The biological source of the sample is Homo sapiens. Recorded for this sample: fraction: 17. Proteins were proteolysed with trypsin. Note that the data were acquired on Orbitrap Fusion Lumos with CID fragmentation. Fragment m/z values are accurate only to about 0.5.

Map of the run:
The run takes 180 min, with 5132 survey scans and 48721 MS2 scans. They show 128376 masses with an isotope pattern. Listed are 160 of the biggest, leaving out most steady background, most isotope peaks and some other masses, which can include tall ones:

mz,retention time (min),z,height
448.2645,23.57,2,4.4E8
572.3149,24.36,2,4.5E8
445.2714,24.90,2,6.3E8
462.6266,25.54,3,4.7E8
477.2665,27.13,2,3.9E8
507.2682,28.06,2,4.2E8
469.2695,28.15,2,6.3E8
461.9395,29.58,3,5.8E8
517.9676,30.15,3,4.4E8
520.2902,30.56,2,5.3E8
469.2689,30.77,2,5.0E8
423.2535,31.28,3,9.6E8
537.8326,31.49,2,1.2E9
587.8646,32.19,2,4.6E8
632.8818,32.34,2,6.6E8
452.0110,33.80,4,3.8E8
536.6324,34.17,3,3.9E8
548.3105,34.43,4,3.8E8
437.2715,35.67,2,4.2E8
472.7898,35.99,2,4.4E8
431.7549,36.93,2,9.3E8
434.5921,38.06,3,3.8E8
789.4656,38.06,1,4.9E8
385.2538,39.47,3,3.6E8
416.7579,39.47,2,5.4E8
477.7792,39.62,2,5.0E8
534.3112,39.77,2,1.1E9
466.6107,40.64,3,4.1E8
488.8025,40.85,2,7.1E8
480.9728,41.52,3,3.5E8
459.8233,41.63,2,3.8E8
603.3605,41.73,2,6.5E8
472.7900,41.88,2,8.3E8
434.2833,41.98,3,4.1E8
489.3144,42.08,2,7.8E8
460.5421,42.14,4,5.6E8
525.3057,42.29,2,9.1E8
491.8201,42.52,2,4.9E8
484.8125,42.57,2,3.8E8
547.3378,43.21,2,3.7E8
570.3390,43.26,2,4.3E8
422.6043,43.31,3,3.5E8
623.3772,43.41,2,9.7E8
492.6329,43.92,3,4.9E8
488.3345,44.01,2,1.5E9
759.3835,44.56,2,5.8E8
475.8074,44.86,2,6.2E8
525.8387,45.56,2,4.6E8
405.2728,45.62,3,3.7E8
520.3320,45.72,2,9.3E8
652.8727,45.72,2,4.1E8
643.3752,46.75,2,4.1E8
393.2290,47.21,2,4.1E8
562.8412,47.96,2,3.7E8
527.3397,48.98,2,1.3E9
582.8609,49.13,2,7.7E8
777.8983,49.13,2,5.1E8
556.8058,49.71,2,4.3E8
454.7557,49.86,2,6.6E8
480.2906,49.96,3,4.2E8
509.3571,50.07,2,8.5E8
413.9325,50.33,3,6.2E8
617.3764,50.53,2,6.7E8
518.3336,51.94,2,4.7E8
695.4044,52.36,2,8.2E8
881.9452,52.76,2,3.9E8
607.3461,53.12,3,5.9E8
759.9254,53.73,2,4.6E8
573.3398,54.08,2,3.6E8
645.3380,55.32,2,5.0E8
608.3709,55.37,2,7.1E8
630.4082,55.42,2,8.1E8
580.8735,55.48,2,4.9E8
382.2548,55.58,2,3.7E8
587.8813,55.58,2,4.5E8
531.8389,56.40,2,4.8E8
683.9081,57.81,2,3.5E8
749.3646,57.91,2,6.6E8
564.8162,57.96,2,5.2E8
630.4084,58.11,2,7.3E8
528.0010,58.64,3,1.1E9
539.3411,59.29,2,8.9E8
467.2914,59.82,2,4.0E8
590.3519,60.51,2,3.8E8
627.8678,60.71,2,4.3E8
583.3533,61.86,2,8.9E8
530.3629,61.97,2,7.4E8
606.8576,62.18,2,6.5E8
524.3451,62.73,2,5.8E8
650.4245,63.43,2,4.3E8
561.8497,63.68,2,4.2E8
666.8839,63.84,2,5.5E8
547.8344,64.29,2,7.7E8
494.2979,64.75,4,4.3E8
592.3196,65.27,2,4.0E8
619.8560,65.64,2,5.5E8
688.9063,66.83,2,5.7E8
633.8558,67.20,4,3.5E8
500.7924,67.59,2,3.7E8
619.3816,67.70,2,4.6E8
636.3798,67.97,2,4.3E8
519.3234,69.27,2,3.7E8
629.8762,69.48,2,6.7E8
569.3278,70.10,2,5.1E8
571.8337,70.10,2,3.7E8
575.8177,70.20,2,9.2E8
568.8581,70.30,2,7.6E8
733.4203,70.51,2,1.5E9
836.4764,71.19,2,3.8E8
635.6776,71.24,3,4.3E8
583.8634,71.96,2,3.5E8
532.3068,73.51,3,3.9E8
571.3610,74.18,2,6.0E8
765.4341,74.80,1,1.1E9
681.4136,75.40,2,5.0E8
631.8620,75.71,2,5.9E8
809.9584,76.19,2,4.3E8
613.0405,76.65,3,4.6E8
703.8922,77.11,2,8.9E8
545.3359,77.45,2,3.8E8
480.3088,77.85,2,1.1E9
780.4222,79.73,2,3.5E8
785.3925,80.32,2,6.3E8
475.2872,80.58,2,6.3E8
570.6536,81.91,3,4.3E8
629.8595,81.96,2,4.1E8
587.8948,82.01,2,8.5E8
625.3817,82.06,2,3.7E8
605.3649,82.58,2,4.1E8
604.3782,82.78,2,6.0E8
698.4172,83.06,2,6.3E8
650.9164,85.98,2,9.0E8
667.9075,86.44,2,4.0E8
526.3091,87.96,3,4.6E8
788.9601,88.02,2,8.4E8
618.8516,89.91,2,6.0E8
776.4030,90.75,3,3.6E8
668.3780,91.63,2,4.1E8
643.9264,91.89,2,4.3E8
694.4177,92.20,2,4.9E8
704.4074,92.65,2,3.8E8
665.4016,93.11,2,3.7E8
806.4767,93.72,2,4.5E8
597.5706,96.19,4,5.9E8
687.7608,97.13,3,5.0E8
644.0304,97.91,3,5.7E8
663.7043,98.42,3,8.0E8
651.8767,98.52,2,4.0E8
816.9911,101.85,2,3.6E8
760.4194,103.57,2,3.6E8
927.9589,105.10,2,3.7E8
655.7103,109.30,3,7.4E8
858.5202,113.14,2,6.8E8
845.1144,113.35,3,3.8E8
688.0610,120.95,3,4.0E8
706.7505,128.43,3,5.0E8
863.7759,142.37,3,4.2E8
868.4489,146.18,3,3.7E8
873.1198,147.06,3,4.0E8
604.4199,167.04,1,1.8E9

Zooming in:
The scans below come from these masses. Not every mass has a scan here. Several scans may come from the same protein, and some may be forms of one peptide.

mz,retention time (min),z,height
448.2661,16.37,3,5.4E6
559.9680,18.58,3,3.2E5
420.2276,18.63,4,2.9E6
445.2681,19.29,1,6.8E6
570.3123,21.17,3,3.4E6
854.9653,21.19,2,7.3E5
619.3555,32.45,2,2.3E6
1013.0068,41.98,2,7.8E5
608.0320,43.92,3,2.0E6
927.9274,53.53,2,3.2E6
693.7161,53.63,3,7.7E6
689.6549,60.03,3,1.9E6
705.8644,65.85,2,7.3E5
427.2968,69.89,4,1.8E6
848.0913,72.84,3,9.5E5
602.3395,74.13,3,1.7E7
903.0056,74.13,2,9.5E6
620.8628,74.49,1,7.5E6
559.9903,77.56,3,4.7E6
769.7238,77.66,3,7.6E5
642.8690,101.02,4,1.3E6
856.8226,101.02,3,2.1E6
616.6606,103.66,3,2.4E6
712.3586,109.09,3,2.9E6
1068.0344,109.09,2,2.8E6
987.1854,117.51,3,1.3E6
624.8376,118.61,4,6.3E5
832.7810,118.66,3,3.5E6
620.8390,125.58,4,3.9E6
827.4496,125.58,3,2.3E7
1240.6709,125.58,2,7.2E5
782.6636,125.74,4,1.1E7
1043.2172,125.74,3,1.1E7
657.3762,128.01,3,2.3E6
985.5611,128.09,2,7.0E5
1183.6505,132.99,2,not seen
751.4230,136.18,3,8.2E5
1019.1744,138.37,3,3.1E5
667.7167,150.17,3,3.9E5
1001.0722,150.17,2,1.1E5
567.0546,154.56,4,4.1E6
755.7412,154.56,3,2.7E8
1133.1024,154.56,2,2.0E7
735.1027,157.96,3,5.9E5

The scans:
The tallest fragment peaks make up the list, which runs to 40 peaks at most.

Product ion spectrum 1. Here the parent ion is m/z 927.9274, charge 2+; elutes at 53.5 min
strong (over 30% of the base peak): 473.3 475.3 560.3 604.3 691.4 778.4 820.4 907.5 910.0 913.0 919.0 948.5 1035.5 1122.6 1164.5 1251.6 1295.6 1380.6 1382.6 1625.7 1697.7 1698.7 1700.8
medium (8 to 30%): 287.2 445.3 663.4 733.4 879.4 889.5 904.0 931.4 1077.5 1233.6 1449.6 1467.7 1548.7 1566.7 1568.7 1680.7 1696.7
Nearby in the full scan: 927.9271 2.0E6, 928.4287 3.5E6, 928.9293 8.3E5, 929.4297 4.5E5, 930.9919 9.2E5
Putative peptide: (tmt)-GWSMSEQSEESVGGR (confident, 99%)
Source protein: LIM domain and actin-binding protein 1 (LIMA1, Q9UHB6)
Marked peaks:
475.3	y5
604.3	y6
733.4	y7
820.4	y8
948.5	y9
1077.5	y10
1164.5	y11
1295.6	y12
1382.6	y13
1568.7	y14
287.2	b1
473.3	b2
560.3	b3
691.4	b4
778.4	b5
907.5	b6
1035.5	b7
1122.6	b8
1251.6	b9
1380.6	b10
1467.7	b11
1566.7	b12
1680.7	b14
931.4	y9-17
889.5	b6-18
1233.6	b9-18
1449.6	b11-18
1548.7	b12-18
445.3	a2
663.4	a4
879.4	a6
919.0	prec-18^2

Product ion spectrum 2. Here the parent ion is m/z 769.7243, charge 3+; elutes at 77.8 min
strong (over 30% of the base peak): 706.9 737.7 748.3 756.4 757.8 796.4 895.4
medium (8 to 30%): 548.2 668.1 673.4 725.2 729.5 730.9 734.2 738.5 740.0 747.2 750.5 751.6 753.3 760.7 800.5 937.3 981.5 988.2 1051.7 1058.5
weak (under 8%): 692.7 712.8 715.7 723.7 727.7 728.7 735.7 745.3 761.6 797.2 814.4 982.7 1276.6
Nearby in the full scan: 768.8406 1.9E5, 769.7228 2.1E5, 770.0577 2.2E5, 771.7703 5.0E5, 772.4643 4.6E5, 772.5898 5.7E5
Putative peptide: (tmt)-RLAVPTEVSTEVPEM(ox)DTST (possible, 60%); alternatively something unlisted (possible, 40%)
Source protein: Zinc finger protein 593 (ZNF593, O00488), if the peptide is right
Marked peaks:
796.4	y7
895.4	y8
548.2	b8^2
706.9	b11^2
756.4	b12^2
797.2	y7 13C

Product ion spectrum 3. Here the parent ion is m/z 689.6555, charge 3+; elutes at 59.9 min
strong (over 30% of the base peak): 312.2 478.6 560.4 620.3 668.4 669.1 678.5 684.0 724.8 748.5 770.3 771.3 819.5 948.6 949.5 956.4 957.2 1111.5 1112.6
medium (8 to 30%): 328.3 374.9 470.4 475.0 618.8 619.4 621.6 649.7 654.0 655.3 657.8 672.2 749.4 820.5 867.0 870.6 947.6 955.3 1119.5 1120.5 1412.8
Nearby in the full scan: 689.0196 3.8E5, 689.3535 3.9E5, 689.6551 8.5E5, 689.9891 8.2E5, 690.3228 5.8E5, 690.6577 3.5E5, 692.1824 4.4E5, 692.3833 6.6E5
Putative peptide: (tmt)-YQVAGAEYWDNNDHR (confident, 99%)
Source protein: Protein phosphatase 1 regulatory subunit 3D (PPP1R3D, O95685)
Marked peaks:
312.2	y2
655.3	y5
328.3	y5^2
770.3	y6
956.4	y7
478.6	y7^2
1119.5	y8
560.4	y8^2
724.8	y12^2
620.3	b3
748.5	b5
374.9	b5^2
819.5	b6
948.6	b7
475.0	b7^2
1111.5	b8
649.7	b9^2
1412.8	b10
684.0	prec-18^3
749.4	b5 13C
771.3	y6 13C
820.5	b6 13C
949.5	b7 13C
957.2	y7 13C
1112.6	b8 13C
1120.5	y8 13C

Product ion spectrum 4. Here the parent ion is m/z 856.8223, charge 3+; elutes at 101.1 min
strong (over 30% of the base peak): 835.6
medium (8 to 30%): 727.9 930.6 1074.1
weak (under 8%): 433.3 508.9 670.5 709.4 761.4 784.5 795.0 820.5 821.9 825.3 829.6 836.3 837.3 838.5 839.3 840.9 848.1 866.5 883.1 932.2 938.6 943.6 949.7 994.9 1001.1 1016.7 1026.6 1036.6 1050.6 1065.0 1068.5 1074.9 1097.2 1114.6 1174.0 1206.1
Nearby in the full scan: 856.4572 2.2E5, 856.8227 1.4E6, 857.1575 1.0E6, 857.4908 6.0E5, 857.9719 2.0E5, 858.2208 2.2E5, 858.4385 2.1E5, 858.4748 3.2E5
Putative peptide: (tmt)-LQSTK(tmt)PIIDLYEEM(ox)GK(tmt) (confident, 99%)
Source protein: UMP-CMP kinase (CMPK1, P30085)
Marked peaks:
433.3	y2
709.4	y4
838.5	y5
1114.6	y7
1016.7	b5
670.5	b8^2
727.9	b9^2
784.5	b10^2
930.6	b12^2
1097.2	b15^2
820.5	y5-18

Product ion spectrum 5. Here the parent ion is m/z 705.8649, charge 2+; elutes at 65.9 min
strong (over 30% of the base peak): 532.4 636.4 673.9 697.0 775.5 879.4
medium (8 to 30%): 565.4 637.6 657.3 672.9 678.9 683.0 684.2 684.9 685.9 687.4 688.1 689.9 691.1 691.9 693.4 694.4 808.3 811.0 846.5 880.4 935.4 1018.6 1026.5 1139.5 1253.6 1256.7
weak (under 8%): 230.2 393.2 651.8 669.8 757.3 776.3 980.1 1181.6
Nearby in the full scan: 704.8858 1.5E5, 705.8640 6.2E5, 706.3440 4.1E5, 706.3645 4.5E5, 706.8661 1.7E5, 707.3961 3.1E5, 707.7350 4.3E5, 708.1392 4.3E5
Putative peptide: (tmt)-YQDQDFLPR (confident, 99%)
Source protein: Coiled-coil domain-containing protein 15 (CCDC15, Q0P6D6)
Marked peaks:
532.4	y4
775.5	y6
1018.6	y8
393.2	b1
636.4	b3
879.4	b5
1026.5	b6
1139.5	b7
757.3	y6-18
697.0	prec-18^2
776.3	y6 13C
880.4	b5 13C

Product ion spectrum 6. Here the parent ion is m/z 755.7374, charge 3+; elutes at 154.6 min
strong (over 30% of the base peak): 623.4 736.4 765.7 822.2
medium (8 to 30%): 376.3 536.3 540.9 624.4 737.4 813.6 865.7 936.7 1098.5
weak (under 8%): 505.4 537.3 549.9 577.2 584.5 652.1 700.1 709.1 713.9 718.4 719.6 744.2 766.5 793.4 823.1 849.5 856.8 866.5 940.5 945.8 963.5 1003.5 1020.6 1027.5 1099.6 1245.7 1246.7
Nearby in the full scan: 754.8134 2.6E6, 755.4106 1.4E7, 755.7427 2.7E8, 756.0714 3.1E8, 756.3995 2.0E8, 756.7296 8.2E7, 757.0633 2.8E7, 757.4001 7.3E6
Putative peptide: (tmt)-ALYDTFSAFGNILSC(cam)K(tmt) (confident, 99%)
Source protein: Polyadenylate-binding protein 1 (PABPC1, P11940) (or a close relative)
Marked peaks:
376.3	y1
536.3	y2
623.4	y3
736.4	y4
849.5	y5
963.5	y6
1020.6	y7
584.5	y8^2
793.4	b5
940.5	b6
1027.5	b7
1098.5	b8
549.9	b8^2
1245.7	b9
652.1	b10^2
709.1	b11^2
765.7	b12^2
822.2	b13^2
865.7	b14^2
718.4	y4-18
1003.5	y7-17
540.9	b8-18^2
936.7	b15-18^2
537.3	y2 13C
624.4	y3 13C
737.4	y4 13C
1099.6	b8 13C
1246.7	b9 13C

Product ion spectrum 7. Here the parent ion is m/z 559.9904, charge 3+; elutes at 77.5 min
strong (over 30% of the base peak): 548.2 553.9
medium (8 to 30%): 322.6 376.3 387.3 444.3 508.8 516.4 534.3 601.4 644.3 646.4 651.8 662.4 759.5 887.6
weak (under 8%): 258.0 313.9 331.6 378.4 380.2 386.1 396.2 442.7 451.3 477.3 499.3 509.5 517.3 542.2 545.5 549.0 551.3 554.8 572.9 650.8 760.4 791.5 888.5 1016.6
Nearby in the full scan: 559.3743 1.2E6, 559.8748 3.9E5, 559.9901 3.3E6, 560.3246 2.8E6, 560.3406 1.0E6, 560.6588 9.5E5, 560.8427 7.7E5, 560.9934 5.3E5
Putative peptide: (tmt)-GFIDQNLSPTK(tmt) (likely, 80%); alternatively something unlisted (unlikely, 20%)
Source protein: Transcription factor Dp-2 (TFDP2, Q14188), if the peptide is right
Marked peaks:
376.3	y1
477.3	y2
1016.6	y7
508.8	y7^2
662.4	b4
601.4	b9^2
651.8	b10^2
644.3	b4-18 or y4-17
553.9	prec-18^3

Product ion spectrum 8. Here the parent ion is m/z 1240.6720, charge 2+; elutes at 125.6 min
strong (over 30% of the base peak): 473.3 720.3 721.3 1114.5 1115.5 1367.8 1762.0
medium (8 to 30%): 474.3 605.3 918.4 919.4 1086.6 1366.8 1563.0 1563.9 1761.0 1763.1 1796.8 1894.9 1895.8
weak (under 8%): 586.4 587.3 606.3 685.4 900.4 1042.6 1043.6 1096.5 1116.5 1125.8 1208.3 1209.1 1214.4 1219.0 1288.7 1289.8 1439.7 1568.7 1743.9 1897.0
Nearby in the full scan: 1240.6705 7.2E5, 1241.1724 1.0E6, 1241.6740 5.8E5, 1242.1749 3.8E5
Putative peptide: (tmt)-DMEDPTPVPNIEEVVLPK(tmt) (probable, 90%)
Source protein: SWI/SNF complex subunit SMARCC1 (SMARCC1, Q92922)
Marked peaks:
473.3	y2
586.4	y3
685.4	y4
1042.6	y7
1366.8	y10
1563.0	y12
1761.0	y14
605.3	b3
720.3	b4
918.4	b6
1114.5	b8
1894.9	b15
1743.9	y14-17
900.4	b6-18
1096.5	b8-18
1086.6	a8
474.3	y2 13C
606.3	b3 13C
721.3	b4 13C
919.4	b6 13C

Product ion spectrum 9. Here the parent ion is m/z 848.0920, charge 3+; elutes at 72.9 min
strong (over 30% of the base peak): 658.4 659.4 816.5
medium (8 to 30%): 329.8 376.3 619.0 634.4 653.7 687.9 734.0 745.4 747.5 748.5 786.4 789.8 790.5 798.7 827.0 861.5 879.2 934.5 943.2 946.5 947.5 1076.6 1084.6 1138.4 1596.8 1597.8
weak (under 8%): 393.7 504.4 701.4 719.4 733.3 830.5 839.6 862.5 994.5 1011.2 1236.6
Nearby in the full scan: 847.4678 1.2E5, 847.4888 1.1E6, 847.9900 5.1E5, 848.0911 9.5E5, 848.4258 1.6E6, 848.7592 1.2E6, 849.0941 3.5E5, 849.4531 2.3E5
Putative peptide: (tmt)-QYLINSQC(cam)C(cam)SLC(cam)QPGQK(tmt) (confident, 99%)
Source protein: Tumor necrosis factor receptor superfamily member 5 (CD40, P25942)
Marked peaks:
376.3	y1
504.4	y2
658.4	y4
329.8	y4^2
786.4	y5
393.7	y5^2
946.5	y6
653.7	y9^2
734.0	y10^2
634.4	b3
747.5	b4
861.5	b5
1076.6	b7
1236.6	b8
619.0	b8^2
1596.8	b11
798.7	b11^2
879.2	b12^2
943.2	b13^2
733.3	b10-18^2
1011.2	b15-18^2
719.4	a4
659.4	y4 13C
748.5	b4 13C
862.5	b5 13C
947.5	y6 13C
1597.8	b11 13C

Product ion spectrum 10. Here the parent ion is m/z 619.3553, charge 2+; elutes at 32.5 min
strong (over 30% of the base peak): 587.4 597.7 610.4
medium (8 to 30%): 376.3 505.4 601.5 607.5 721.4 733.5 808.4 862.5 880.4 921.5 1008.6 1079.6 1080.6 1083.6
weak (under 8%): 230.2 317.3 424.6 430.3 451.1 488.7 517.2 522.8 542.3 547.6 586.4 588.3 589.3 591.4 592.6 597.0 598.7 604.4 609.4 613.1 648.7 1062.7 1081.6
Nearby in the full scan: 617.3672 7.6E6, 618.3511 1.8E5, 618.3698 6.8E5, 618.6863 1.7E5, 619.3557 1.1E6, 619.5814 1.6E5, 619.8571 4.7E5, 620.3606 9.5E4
Putative peptide: (tmt)-SLSSEEK(tmt) (confident, 99%)
Source protein: Inhibitor of growth protein 4 (ING4, Q9UNL4)
Marked peaks:
376.3	y1
505.4	y2
721.4	y4
808.4	y5
921.5	y6
317.3	b1
430.3	b2
517.2	b3
604.4	b4
733.5	b5
862.5	b6
586.4	b4-18
587.4	b4-17
610.4	prec-18^2
588.3	b4-17 13C

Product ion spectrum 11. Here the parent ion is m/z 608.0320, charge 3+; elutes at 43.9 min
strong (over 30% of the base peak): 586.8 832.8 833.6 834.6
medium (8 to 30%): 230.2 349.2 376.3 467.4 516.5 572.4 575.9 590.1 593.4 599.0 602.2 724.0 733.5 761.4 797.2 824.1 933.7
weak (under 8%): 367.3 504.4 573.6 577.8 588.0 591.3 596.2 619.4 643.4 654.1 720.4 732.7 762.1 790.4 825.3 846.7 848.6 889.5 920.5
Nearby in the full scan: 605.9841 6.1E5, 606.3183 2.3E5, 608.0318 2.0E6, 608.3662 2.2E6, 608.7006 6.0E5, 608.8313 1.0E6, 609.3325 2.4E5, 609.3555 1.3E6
Putative peptide: (tmt)-ASQC(cam)NVSLK(tmt)K(tmt) (confident, 99%)
Source protein: CTD small phosphatase-like protein (CTDSPL, O15194)
Marked peaks:
376.3	y1
733.5	y2
367.3	y2^2
846.7	y3
933.7	y4
467.4	y4^2
654.1	y7^2
761.4	y9^2
790.4	b5
889.5	b6
724.0	b9^2
602.2	prec-18^3

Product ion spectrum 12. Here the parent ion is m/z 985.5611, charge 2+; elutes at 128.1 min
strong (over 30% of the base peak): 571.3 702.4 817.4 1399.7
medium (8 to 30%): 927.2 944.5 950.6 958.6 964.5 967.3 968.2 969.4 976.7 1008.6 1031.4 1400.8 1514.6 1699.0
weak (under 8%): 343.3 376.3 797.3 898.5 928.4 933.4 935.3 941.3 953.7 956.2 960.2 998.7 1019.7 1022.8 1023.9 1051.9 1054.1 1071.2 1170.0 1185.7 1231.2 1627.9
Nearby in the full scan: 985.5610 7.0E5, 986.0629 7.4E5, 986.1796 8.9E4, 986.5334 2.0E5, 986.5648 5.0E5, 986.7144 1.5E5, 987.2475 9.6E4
Putative peptide: (tmt)-ILDPTASVPSVFIEPR (probable, 90%)
Source protein: UPF0606 protein KIAA1549 (KIAA1549, Q9HCM3)
Marked peaks:
944.5	y8
1399.7	y13
1514.6	y14
1627.9	y15
343.3	b1
571.3	b3
1699.0	b14
1008.6	b8-18
998.7	a8
976.7	prec-18^2
1400.8	y13 13C

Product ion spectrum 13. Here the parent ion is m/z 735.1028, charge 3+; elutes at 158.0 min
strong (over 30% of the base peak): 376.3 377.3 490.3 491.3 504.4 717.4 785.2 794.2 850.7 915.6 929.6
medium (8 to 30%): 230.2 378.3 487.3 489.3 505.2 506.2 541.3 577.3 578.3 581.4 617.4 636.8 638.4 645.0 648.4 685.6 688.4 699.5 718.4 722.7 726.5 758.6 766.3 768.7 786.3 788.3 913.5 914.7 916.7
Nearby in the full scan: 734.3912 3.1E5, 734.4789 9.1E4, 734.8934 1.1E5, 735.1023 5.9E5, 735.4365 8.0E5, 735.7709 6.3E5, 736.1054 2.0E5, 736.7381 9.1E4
Putative peptide: (tmt)-MLLSLQPFLQDAIQK(tmt) (probable, 90%)
Source protein: Mediator of RNA polymerase II transcription subunit 13-like (MED13L, Q71F56)
Marked peaks:
376.3	y1
504.4	y2
617.4	y3
688.4	y4
645.0	y9^2
915.6	b6
636.8	b9^2
758.6	b11^2
794.2	b12^2
850.7	b13^2
914.7	b14^2
487.3	y2-17
785.2	b12-18^2
505.2	y2 13C
916.7	b6 13C

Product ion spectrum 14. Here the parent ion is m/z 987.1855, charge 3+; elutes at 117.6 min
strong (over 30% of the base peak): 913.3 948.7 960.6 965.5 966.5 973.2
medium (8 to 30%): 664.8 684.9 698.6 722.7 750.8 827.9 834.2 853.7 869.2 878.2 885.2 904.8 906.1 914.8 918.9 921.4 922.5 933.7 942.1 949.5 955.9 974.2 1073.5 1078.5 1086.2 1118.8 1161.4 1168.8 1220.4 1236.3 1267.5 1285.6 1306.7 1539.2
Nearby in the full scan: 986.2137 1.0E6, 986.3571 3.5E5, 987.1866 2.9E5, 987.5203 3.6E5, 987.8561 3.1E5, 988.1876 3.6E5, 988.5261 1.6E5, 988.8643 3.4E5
Putative peptide: unidentified

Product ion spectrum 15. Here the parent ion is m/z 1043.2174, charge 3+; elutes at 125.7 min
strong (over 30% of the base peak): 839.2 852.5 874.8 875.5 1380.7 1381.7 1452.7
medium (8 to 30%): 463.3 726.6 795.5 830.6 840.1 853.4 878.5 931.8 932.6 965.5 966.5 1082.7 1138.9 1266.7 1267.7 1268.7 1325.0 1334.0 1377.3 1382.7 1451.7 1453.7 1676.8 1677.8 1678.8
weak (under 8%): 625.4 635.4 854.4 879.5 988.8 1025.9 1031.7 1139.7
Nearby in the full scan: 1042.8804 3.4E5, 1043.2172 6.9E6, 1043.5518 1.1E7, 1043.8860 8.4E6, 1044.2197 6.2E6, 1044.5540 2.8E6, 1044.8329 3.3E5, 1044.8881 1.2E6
Putative peptide: (tmt)-TPSYSISSTLNPQAPEFILGC(cam)TASK(tmt) (probable, 90%)
Source protein: Ubiquitin carboxyl-terminal hydrolase 10 (USP10, Q14694)
Marked peaks:
463.3	y2
635.4	y4
795.5	y5
852.5	y6
1451.7	y11
726.6	y11^2
874.8	y14^2
931.8	y15^2
878.5	b6
1266.7	b10
1380.7	b11
1676.8	b14
839.2	b14^2
1025.9	b17^2
1138.9	b19^2
965.5	y7 or b7
853.4	y6 13C
1267.7	b10 13C

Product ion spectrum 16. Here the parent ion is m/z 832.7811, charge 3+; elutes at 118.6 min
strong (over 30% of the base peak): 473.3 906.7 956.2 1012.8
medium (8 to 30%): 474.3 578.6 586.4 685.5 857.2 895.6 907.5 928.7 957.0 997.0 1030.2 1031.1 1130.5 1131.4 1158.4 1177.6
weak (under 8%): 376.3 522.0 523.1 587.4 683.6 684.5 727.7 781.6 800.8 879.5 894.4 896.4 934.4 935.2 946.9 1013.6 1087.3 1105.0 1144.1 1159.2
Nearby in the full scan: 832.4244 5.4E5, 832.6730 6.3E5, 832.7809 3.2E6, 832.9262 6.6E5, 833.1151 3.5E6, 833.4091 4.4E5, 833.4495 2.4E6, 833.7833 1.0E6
Relative to scan 8, the neutral mass is about 15.99 Da heavier. Shared peaks include scan 8's y2, y3 and y4. Shifted by that mass: that scan's b6 to 934.4, b8 to 1130.5.
Putative peptide: (tmt)-DM(ox)EDPTPVPNIEEVVLPK(tmt) (confident, 99%)
Source protein: SWI/SNF complex subunit SMARCC1 (SMARCC1, Q92922)
Marked peaks:
376.3	y1
473.3	y2
586.4	y3
685.5	y4
522.0	y7^2
578.6	y8^2
934.4	b6
1130.5	b8
857.2	b13^2
906.7	b14^2
956.2	b15^2
1012.8	b16^2
895.6	y6-18
474.3	y2 13C
587.4	y3 13C
896.4	y6-18 13C
1131.4	b8 13C

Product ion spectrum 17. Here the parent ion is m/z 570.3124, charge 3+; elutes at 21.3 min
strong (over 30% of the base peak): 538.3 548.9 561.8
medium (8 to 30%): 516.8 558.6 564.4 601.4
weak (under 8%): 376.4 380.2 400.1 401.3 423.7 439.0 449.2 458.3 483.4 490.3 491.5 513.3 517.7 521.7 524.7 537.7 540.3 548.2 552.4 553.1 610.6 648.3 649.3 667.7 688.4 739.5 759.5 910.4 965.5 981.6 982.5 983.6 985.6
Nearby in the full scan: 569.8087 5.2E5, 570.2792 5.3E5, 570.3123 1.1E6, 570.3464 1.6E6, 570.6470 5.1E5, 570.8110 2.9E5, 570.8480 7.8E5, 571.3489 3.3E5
Putative peptide: (tmt)-TSAQAASSQSANK(tmt) (confident, 99%)
Source protein: Transmembrane protein 131 (TMEM131, Q92545)
Marked peaks:
376.4	y1
490.3	y2
561.8	y3
688.4	b5
601.4	b11-18^2
564.4	prec-18^3

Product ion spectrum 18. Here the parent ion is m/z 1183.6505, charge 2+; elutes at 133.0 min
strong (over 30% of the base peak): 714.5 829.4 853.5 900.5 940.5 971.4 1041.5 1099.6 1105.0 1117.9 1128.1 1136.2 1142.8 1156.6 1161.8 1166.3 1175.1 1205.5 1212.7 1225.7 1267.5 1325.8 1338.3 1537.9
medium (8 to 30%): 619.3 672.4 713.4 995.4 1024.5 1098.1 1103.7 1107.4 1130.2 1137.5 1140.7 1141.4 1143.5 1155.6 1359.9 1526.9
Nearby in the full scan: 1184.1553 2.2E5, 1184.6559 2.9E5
Putative peptide: (tmt)-QIQTEAAQLLTSFSEK(tmt)N (confident, 99%)
Source protein: Regulator of microtubule dynamics protein 1 (RMDN1, Q96DB5)
Marked peaks:
619.3	y3
853.5	y5
940.5	y6
1041.5	y7
1267.5	y9
1537.9	y12
829.4	b5
900.5	b6
971.4	b7
1099.6	b8
1212.7	b9
1325.8	b10
1024.5	y7-17
1137.5	y8-17
672.4	a4

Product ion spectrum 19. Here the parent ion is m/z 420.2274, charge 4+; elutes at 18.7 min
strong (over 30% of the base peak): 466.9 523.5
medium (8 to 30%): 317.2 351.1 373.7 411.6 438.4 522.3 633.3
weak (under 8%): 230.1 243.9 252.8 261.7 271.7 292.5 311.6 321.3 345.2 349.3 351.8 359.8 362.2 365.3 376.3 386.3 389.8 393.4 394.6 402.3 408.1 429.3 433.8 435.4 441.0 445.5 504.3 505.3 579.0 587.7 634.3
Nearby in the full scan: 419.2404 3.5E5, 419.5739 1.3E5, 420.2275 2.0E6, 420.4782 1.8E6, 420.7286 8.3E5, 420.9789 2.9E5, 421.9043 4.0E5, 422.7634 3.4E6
Putative peptide: (tmt)-DC(cam)QLGPHHQK(tmt) (confident, 99%)
Source protein: DNA repair and recombination protein RAD54B (RAD54B, Q9Y620)
Marked peaks:
438.4	y5^2
466.9	y6^2
523.5	y7^2
345.2	b1
505.3	b2
633.3	b3
373.7	b4^2
317.2	a1 or b3^2
634.3	b3 13C

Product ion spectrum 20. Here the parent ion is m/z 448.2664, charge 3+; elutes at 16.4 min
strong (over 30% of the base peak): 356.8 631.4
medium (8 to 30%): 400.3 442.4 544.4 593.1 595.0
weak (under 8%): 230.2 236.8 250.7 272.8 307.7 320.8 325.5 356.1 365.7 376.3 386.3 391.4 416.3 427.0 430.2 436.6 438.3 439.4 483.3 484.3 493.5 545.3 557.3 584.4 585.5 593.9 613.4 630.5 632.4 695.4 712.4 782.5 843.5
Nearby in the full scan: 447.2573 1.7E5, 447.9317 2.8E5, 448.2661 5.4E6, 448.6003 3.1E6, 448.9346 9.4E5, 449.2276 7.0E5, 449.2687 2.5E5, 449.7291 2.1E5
Putative peptide: (tmt)-RNPDSPAK(tmt) (confident, 99%)
Source protein: Small ribosomal subunit protein uS15m (MRPS15, P82914)
Marked peaks:
376.3	y1
544.4	y3
272.8	y3^2
631.4	y4
386.3	b1
250.7	b2^2
356.8	b4^2
400.3	b5^2
483.3	b2-17
442.4	prec-18^3
484.3	b2-17 13C
545.3	y3 13C
632.4	y4 13C

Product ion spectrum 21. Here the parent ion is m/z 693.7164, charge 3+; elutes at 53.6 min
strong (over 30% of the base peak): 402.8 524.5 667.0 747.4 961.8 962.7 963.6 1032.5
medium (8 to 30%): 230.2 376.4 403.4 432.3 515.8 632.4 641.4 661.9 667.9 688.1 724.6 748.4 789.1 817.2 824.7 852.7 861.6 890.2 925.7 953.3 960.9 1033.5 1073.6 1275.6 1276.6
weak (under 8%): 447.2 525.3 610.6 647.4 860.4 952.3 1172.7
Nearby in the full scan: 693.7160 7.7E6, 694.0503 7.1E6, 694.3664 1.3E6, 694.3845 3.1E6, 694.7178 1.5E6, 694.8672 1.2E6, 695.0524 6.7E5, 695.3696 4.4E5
Putative peptide: (tmt)-AMAEDLGDQDK(tmt)AK(tmt) (confident, 99%)
Source protein: RNA polymerase-associated protein RTF1 homolog (RTF1, Q92541)
Marked peaks:
376.4	y1
447.2	y2
402.8	y3^2
524.5	y5^2
610.6	y7^2
667.0	y8^2
724.6	y9^2
789.1	y10^2
824.7	y11^2
890.2	y12^2
432.3	b2
632.4	b4
747.4	b5
860.4	b6
1032.5	b8
1275.6	b10
817.2	b11^2
852.7	b12^2
688.1	prec-18^3
748.4	b5 13C
1033.5	b8 13C
1276.6	b10 13C

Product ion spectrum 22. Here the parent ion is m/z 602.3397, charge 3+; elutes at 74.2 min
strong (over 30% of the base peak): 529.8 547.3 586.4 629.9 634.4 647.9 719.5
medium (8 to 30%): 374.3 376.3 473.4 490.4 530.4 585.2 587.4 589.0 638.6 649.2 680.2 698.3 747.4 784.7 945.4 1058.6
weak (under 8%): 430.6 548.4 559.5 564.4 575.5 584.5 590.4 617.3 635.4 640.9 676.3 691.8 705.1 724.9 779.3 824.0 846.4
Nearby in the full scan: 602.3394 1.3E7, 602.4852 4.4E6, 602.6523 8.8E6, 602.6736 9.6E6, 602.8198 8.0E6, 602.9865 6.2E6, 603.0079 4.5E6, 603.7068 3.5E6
Putative peptide: (tmt)-EISDGDVIISGNK(tmt) (confident, 99%)
Source protein: Epidermal growth factor receptor (EGFR, P00533)
Marked peaks:
376.3	y1
490.4	y2
547.3	y3
634.4	y4
747.4	y5
374.3	y5^2
559.5	b3
846.4	b6
945.4	b7
1058.6	b8
529.8	b8^2
586.4	b9^2
629.9	b10^2
617.3	y4-17
473.4	b7^2 or y2-17
548.4	y3 13C
635.4	y4 13C

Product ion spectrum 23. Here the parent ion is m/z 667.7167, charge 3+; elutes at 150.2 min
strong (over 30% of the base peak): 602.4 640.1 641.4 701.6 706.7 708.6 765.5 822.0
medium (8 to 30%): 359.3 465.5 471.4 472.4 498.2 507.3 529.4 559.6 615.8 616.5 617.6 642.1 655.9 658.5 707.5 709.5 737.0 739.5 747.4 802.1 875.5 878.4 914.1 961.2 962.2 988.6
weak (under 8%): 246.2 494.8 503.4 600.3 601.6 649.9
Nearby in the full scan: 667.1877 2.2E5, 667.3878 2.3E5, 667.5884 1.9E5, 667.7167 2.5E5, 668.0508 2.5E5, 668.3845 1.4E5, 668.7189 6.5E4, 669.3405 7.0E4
Putative peptide: (tmt)-IAEGVNSLLQM(ox)AGLLAR (probable, 90%)
Source protein: Replication factor C subunit 2 (RFC2, P35250)
Marked peaks:
246.2	y2
359.3	y3
529.4	y5
747.4	y7
875.5	y8
988.6	y9
494.8	y9^2
507.3	b8^2
737.0	b12^2
765.5	b13^2
822.0	b14^2
878.4	b15^2
914.1	b16^2
701.6	y13^2 or b11^2

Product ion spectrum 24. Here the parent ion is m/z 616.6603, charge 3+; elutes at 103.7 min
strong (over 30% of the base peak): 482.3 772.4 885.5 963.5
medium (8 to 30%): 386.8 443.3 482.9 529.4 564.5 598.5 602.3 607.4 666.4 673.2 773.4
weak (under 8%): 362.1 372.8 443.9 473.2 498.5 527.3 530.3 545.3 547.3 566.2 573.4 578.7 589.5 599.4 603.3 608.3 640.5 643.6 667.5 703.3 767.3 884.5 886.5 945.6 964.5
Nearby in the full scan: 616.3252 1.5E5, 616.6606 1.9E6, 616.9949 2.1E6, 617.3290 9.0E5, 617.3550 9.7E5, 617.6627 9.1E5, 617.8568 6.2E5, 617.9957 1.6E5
Putative peptide: unassigned

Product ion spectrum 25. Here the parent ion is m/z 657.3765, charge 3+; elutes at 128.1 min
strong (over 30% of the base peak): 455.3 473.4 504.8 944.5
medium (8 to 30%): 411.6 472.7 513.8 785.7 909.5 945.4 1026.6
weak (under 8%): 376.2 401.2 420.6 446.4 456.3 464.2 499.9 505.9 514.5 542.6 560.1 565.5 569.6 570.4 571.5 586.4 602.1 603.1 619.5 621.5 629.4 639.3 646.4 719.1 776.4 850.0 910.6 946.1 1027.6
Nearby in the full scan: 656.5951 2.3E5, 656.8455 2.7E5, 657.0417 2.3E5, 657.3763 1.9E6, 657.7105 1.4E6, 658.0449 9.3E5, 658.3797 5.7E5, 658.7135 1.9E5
Putative peptide: (tmt)-ILDPTASVPSVFIEPR (probable, 90%)
Source protein: UPF0606 protein KIAA1549 (KIAA1549, Q9HCM3)
Marked peaks:
401.2	y3
944.5	y8
472.7	y8^2
1026.6	b8
785.7	b13^2
850.0	b14^2
909.5	b7-18
504.8	b8-18^2
910.6	b7-18 13C
945.4	y8 13C
1027.6	b8 13C

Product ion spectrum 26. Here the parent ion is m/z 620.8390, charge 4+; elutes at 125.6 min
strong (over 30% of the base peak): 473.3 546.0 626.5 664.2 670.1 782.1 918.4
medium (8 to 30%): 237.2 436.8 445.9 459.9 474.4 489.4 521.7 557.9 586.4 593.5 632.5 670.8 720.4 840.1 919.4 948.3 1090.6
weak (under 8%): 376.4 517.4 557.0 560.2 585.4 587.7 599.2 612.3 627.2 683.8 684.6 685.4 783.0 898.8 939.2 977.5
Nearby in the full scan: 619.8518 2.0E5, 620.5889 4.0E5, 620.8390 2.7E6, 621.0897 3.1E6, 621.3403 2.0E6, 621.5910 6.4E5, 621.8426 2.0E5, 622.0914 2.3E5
The same neutral mass as scan 8, at another charge and at about the same time. The peaks in common include that scan's b4, b6, y2, y3 and y4.
Putative peptide: (tmt)-DMEDPTPVPNIEEVVLPK(tmt) (probable, 90%)
Source protein: SWI/SNF complex subunit SMARCC1 (SMARCC1, Q92922)
Marked peaks:
376.4	y1
473.3	y2
237.2	y2^2
586.4	y3
685.4	y4
521.7	y7^2
683.8	y10^2
782.1	y12^2
720.4	b4
918.4	b6
459.9	b6^2
557.9	b8^2
898.8	b14^2
948.3	b15^2
626.5	y9-18^2
840.1	b13-18^2
474.4	y2 13C
919.4	b6 13C

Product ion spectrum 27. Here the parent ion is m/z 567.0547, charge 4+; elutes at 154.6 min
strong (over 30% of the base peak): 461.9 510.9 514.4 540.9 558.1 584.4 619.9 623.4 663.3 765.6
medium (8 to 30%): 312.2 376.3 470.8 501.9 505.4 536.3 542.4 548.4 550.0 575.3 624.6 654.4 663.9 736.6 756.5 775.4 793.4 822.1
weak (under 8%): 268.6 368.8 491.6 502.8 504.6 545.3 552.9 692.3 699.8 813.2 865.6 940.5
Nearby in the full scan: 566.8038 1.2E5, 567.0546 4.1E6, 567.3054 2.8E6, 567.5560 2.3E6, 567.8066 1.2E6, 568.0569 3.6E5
The same neutral mass as scan 6, in a different charge state and at about the same time. The peaks in common include scan 6's b8^2, b12^2, b13^2, b14^2, y1, y2, y3 and y8^2.
Putative peptide: (tmt)-ALYDTFSAFGNILSC(cam)K(tmt) (confident, 99%)
Source protein: Polyadenylate-binding protein 1 (PABPC1, P11940) (or a close relative)
Marked peaks:
376.3	y1
536.3	y2
268.6	y2^2
623.4	y3
312.2	y3^2
368.8	y4^2
510.9	y7^2
584.4	y8^2
619.9	y9^2
663.3	y10^2
692.3	b4
793.4	b5
940.5	b6
470.8	b6^2
514.4	b7^2
550.0	b8^2
765.6	b12^2
822.1	b13^2
865.6	b14^2
654.4	y10-18^2
775.4	b5-18
540.9	b8-18^2
699.8	b11-18^2
756.5	b12-18^2
813.2	b13-18^2
624.6	y3 13C

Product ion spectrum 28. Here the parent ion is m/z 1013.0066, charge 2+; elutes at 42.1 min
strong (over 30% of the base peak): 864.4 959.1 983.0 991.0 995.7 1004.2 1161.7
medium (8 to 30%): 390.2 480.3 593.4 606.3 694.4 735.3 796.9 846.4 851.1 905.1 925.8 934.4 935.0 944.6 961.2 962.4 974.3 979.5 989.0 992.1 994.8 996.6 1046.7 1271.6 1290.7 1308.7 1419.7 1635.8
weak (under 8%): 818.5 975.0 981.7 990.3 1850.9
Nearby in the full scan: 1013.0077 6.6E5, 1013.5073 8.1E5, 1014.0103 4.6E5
Putative peptide: (tmt)-SYLTPVRDEESESQR (confident, 99%)
Source protein: Protein phosphatase 1 regulatory subunit 12A (PPP1R12A, O14974)
Marked peaks:
390.2	y3
606.3	y5
735.3	y6
864.4	y7
979.5	y8
480.3	b2
593.4	b3
694.4	b4
1046.7	b7
1161.7	b8
1290.7	b9
1419.7	b10
1635.8	b12
818.5	b12^2
1850.9	b14
846.4	y7-18
1004.2	prec-18^2

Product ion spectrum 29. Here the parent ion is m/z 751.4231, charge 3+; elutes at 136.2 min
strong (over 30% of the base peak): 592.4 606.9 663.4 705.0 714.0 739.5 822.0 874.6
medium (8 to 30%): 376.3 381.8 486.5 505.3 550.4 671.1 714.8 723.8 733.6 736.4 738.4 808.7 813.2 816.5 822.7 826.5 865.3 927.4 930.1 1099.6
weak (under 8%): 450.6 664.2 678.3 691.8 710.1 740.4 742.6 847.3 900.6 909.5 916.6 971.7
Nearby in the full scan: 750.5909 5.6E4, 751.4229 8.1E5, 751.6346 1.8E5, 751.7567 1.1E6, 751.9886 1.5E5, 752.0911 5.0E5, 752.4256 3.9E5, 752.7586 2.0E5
Relative to scan 18, the neutral mass is about 114.04 Da lighter. Shared peaks include scan 18's b6, b7 and b8. Moved by the same mass: scan 18's y3 to 505.3 (y2 here), y5 to 739.5 (y4 here), y6 to 826.5 (y5 here), y7 to 927.4 (y6 here).
Putative peptide: (tmt)-QIQTEAAQLLTSFSEK(tmt) (confident, 99%)
Source protein: Regulator of microtubule dynamics protein 1 (RMDN1, Q96DB5)
Marked peaks:
376.3	y1
505.3	y2
592.4	y3
739.5	y4
826.5	y5
927.4	y6
900.6	b6
971.7	b7
486.5	b7^2
1099.6	b8
550.4	b8^2
606.9	b9^2
663.4	b10^2
714.0	b11^2
874.6	b14^2
909.5	y6-18
705.0	b11-18^2
822.0	b13-18^2
930.1	b15-18^2
740.4	y4 13C

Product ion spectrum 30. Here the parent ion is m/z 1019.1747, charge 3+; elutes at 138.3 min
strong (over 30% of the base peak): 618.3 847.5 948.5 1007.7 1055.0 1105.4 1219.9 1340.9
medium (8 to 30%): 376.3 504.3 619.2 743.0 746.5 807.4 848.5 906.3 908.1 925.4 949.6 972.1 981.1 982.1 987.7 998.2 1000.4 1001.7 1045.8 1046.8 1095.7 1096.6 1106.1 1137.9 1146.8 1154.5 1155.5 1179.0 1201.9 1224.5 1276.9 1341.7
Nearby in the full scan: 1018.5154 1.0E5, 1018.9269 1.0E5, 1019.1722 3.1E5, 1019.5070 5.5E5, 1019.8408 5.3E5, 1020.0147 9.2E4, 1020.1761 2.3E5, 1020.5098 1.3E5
Putative peptide: (tmt)-SLNW(kyn)SSFVDNTFAEEFTTQNQK(tmt) (likely, 80%); alternatively something unlisted (unlikely, 20%)
Source protein: LIM domain and actin-binding protein 1 (LIMA1, Q9UHB6), if the peptide is right
Marked peaks:
376.3	y1
504.3	y2
618.3	y3
746.5	y4
847.5	y5
948.5	y6
1095.7	y7
1224.5	y8
1154.5	b8
743.0	b11^2
981.1	b15^2
1105.4	b17^2
1219.9	b19^2
1276.9	b20^2
1340.9	b21^2
807.4	b12-18^2
972.1	b15-18^2
1146.8	b18-18^2
619.2	y3 13C
848.5	y5 13C
949.6	y6 13C

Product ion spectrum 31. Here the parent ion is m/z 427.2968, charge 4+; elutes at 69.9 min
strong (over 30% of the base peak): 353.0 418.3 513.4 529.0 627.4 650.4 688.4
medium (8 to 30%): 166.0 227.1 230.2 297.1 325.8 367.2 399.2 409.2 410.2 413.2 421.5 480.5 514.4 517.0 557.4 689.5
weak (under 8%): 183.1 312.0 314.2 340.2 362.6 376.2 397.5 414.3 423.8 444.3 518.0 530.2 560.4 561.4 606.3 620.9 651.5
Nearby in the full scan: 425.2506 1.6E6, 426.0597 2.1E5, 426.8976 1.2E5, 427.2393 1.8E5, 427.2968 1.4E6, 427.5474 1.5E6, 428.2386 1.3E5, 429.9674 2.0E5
Putative peptide: (tmt)-LAVHPLLK(tmt)K(tmt) (confident, 99%)
Source protein: Serum response factor-binding protein 1 (SRFBP1, Q8NEF9)
Marked peaks:
376.2	y1
367.2	y2^2
423.8	y3^2
480.5	y4^2
529.0	y5^2
353.0	y5^3
513.4	b3
650.4	b4
325.8	b4^2
514.4	b3 13C
651.5	b4 13C

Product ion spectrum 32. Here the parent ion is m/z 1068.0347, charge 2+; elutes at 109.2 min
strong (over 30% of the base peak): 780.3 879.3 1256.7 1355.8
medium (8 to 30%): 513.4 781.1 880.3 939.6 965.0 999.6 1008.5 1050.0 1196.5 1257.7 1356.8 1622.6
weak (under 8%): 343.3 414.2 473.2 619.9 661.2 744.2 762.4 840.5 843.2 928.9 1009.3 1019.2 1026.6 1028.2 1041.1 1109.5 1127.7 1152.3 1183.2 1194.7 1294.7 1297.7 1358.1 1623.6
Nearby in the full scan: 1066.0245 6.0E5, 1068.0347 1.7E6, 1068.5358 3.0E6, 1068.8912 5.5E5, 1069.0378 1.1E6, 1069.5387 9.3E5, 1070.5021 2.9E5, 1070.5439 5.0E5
Putative peptide: (tmt)-LAVPTEVSTEVPEMDTST (confident, 99%)
Source protein: Zinc finger protein 593 (ZNF593, O00488)
Marked peaks:
780.3	y7
879.3	y8
1008.5	y9
1109.5	y10
1196.5	y11
1622.6	y15
343.3	b1
414.2	b2
513.4	b3
840.5	b6
939.6	b7
1026.6	b8
1127.7	b9
1256.7	b10
1355.8	b11
762.4	y7-18
781.1	y7 13C
880.3	y8 13C
1009.3	y9 13C
1257.7	b10 13C
1356.8	b11 13C
1623.6	y15 13C

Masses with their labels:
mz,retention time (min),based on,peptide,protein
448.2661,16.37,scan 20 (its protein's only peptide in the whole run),(tmt)-RNPDSPAK(tmt),MRPS15 (rests on one peptide)
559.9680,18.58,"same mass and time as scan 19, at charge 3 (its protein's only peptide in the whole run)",(tmt)-DC(cam)QLGPHHQK(tmt),RAD54B (rests on one peptide)
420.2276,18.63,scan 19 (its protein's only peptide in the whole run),(tmt)-DC(cam)QLGPHHQK(tmt),RAD54B (rests on one peptide)
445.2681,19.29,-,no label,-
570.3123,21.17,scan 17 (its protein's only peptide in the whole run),(tmt)-TSAQAASSQSANK(tmt),TMEM131 (rests on one peptide)
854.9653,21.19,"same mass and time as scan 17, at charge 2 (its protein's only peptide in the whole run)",(tmt)-TSAQAASSQSANK(tmt),TMEM131 (rests on one peptide)
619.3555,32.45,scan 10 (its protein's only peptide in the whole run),(tmt)-SLSSEEK(tmt),ING4 (rests on one peptide)
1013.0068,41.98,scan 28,(tmt)-SYLTPVRDEESESQR,PPP1R12A
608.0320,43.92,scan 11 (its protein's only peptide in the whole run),(tmt)-ASQC(cam)NVSLK(tmt)K(tmt),CTDSPL (rests on one peptide)
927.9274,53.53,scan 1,(tmt)-GWSMSEQSEESVGGR,LIMA1
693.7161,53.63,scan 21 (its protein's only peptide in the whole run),(tmt)-AMAEDLGDQDK(tmt)AK(tmt),RTF1 (rests on one peptide)
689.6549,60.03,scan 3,(tmt)-YQVAGAEYWDNNDHR,PPP1R3D
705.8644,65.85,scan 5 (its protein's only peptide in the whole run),(tmt)-YQDQDFLPR,CCDC15 (rests on one peptide)
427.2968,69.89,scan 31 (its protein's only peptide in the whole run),(tmt)-LAVHPLLK(tmt)K(tmt),SRFBP1 (rests on one peptide)
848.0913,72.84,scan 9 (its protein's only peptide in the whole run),(tmt)-QYLINSQC(cam)C(cam)SLC(cam)QPGQK(tmt),CD40 (rests on one peptide)
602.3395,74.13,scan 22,(tmt)-EISDGDVIISGNK(tmt),EGFR
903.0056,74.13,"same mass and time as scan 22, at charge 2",(tmt)-EISDGDVIISGNK(tmt),EGFR
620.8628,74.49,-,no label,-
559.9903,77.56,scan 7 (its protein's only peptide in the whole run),(tmt)-GFIDQNLSPTK(tmt) (uncertain),"TFDP2, if the peptide is right (rests on one peptide)"
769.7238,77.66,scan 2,(tmt)-RLAVPTEVSTEVPEM(ox)DTST (uncertain),"ZNF593, if the peptide is right"
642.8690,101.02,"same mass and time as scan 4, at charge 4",(tmt)-LQSTK(tmt)PIIDLYEEM(ox)GK(tmt),CMPK1
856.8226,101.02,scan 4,(tmt)-LQSTK(tmt)PIIDLYEEM(ox)GK(tmt),CMPK1
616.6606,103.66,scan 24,no label,-
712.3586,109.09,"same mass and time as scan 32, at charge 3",(tmt)-LAVPTEVSTEVPEMDTST,ZNF593
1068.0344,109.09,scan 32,(tmt)-LAVPTEVSTEVPEMDTST,ZNF593
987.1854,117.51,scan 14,no label,-
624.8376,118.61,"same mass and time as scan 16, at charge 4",(tmt)-DM(ox)EDPTPVPNIEEVVLPK(tmt),SMARCC1
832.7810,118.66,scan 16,(tmt)-DM(ox)EDPTPVPNIEEVVLPK(tmt),SMARCC1
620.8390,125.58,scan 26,(tmt)-DMEDPTPVPNIEEVVLPK(tmt),SMARCC1
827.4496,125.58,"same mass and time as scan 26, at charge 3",(tmt)-DMEDPTPVPNIEEVVLPK(tmt),SMARCC1
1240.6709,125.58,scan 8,(tmt)-DMEDPTPVPNIEEVVLPK(tmt),SMARCC1
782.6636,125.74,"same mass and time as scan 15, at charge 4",(tmt)-TPSYSISSTLNPQAPEFILGC(cam)TASK(tmt),USP10
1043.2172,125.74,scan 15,(tmt)-TPSYSISSTLNPQAPEFILGC(cam)TASK(tmt),USP10
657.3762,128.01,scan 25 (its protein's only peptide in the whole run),(tmt)-ILDPTASVPSVFIEPR,KIAA1549 (rests on one peptide)
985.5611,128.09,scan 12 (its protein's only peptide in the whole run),(tmt)-ILDPTASVPSVFIEPR,KIAA1549 (rests on one peptide)
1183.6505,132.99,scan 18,(tmt)-QIQTEAAQLLTSFSEK(tmt)N,RMDN1
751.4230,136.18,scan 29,(tmt)-QIQTEAAQLLTSFSEK(tmt),RMDN1
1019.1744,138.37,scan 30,(tmt)-SLNW(kyn)SSFVDNTFAEEFTTQNQK(tmt) (uncertain),"LIMA1, if the peptide is right"
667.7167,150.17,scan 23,(tmt)-IAEGVNSLLQM(ox)AGLLAR,RFC2
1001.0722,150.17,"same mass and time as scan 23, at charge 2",(tmt)-IAEGVNSLLQM(ox)AGLLAR,RFC2
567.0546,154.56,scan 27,(tmt)-ALYDTFSAFGNILSC(cam)K(tmt),PABPC1 (or a close relative)
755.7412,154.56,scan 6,(tmt)-ALYDTFSAFGNILSC(cam)K(tmt),PABPC1 (or a close relative)
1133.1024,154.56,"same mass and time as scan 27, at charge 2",(tmt)-ALYDTFSAFGNILSC(cam)K(tmt),PABPC1 (or a close relative)
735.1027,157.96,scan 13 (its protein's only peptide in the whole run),(tmt)-MLLSLQPFLQDAIQK(tmt),MED13L (rests on one peptide)

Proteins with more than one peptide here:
- Scans 18 and 29: 2 peptides of Regulator of microtubule dynamics protein 1 (RMDN1, Q96DB5). These scans cover residues 298-314 of its 314 residues.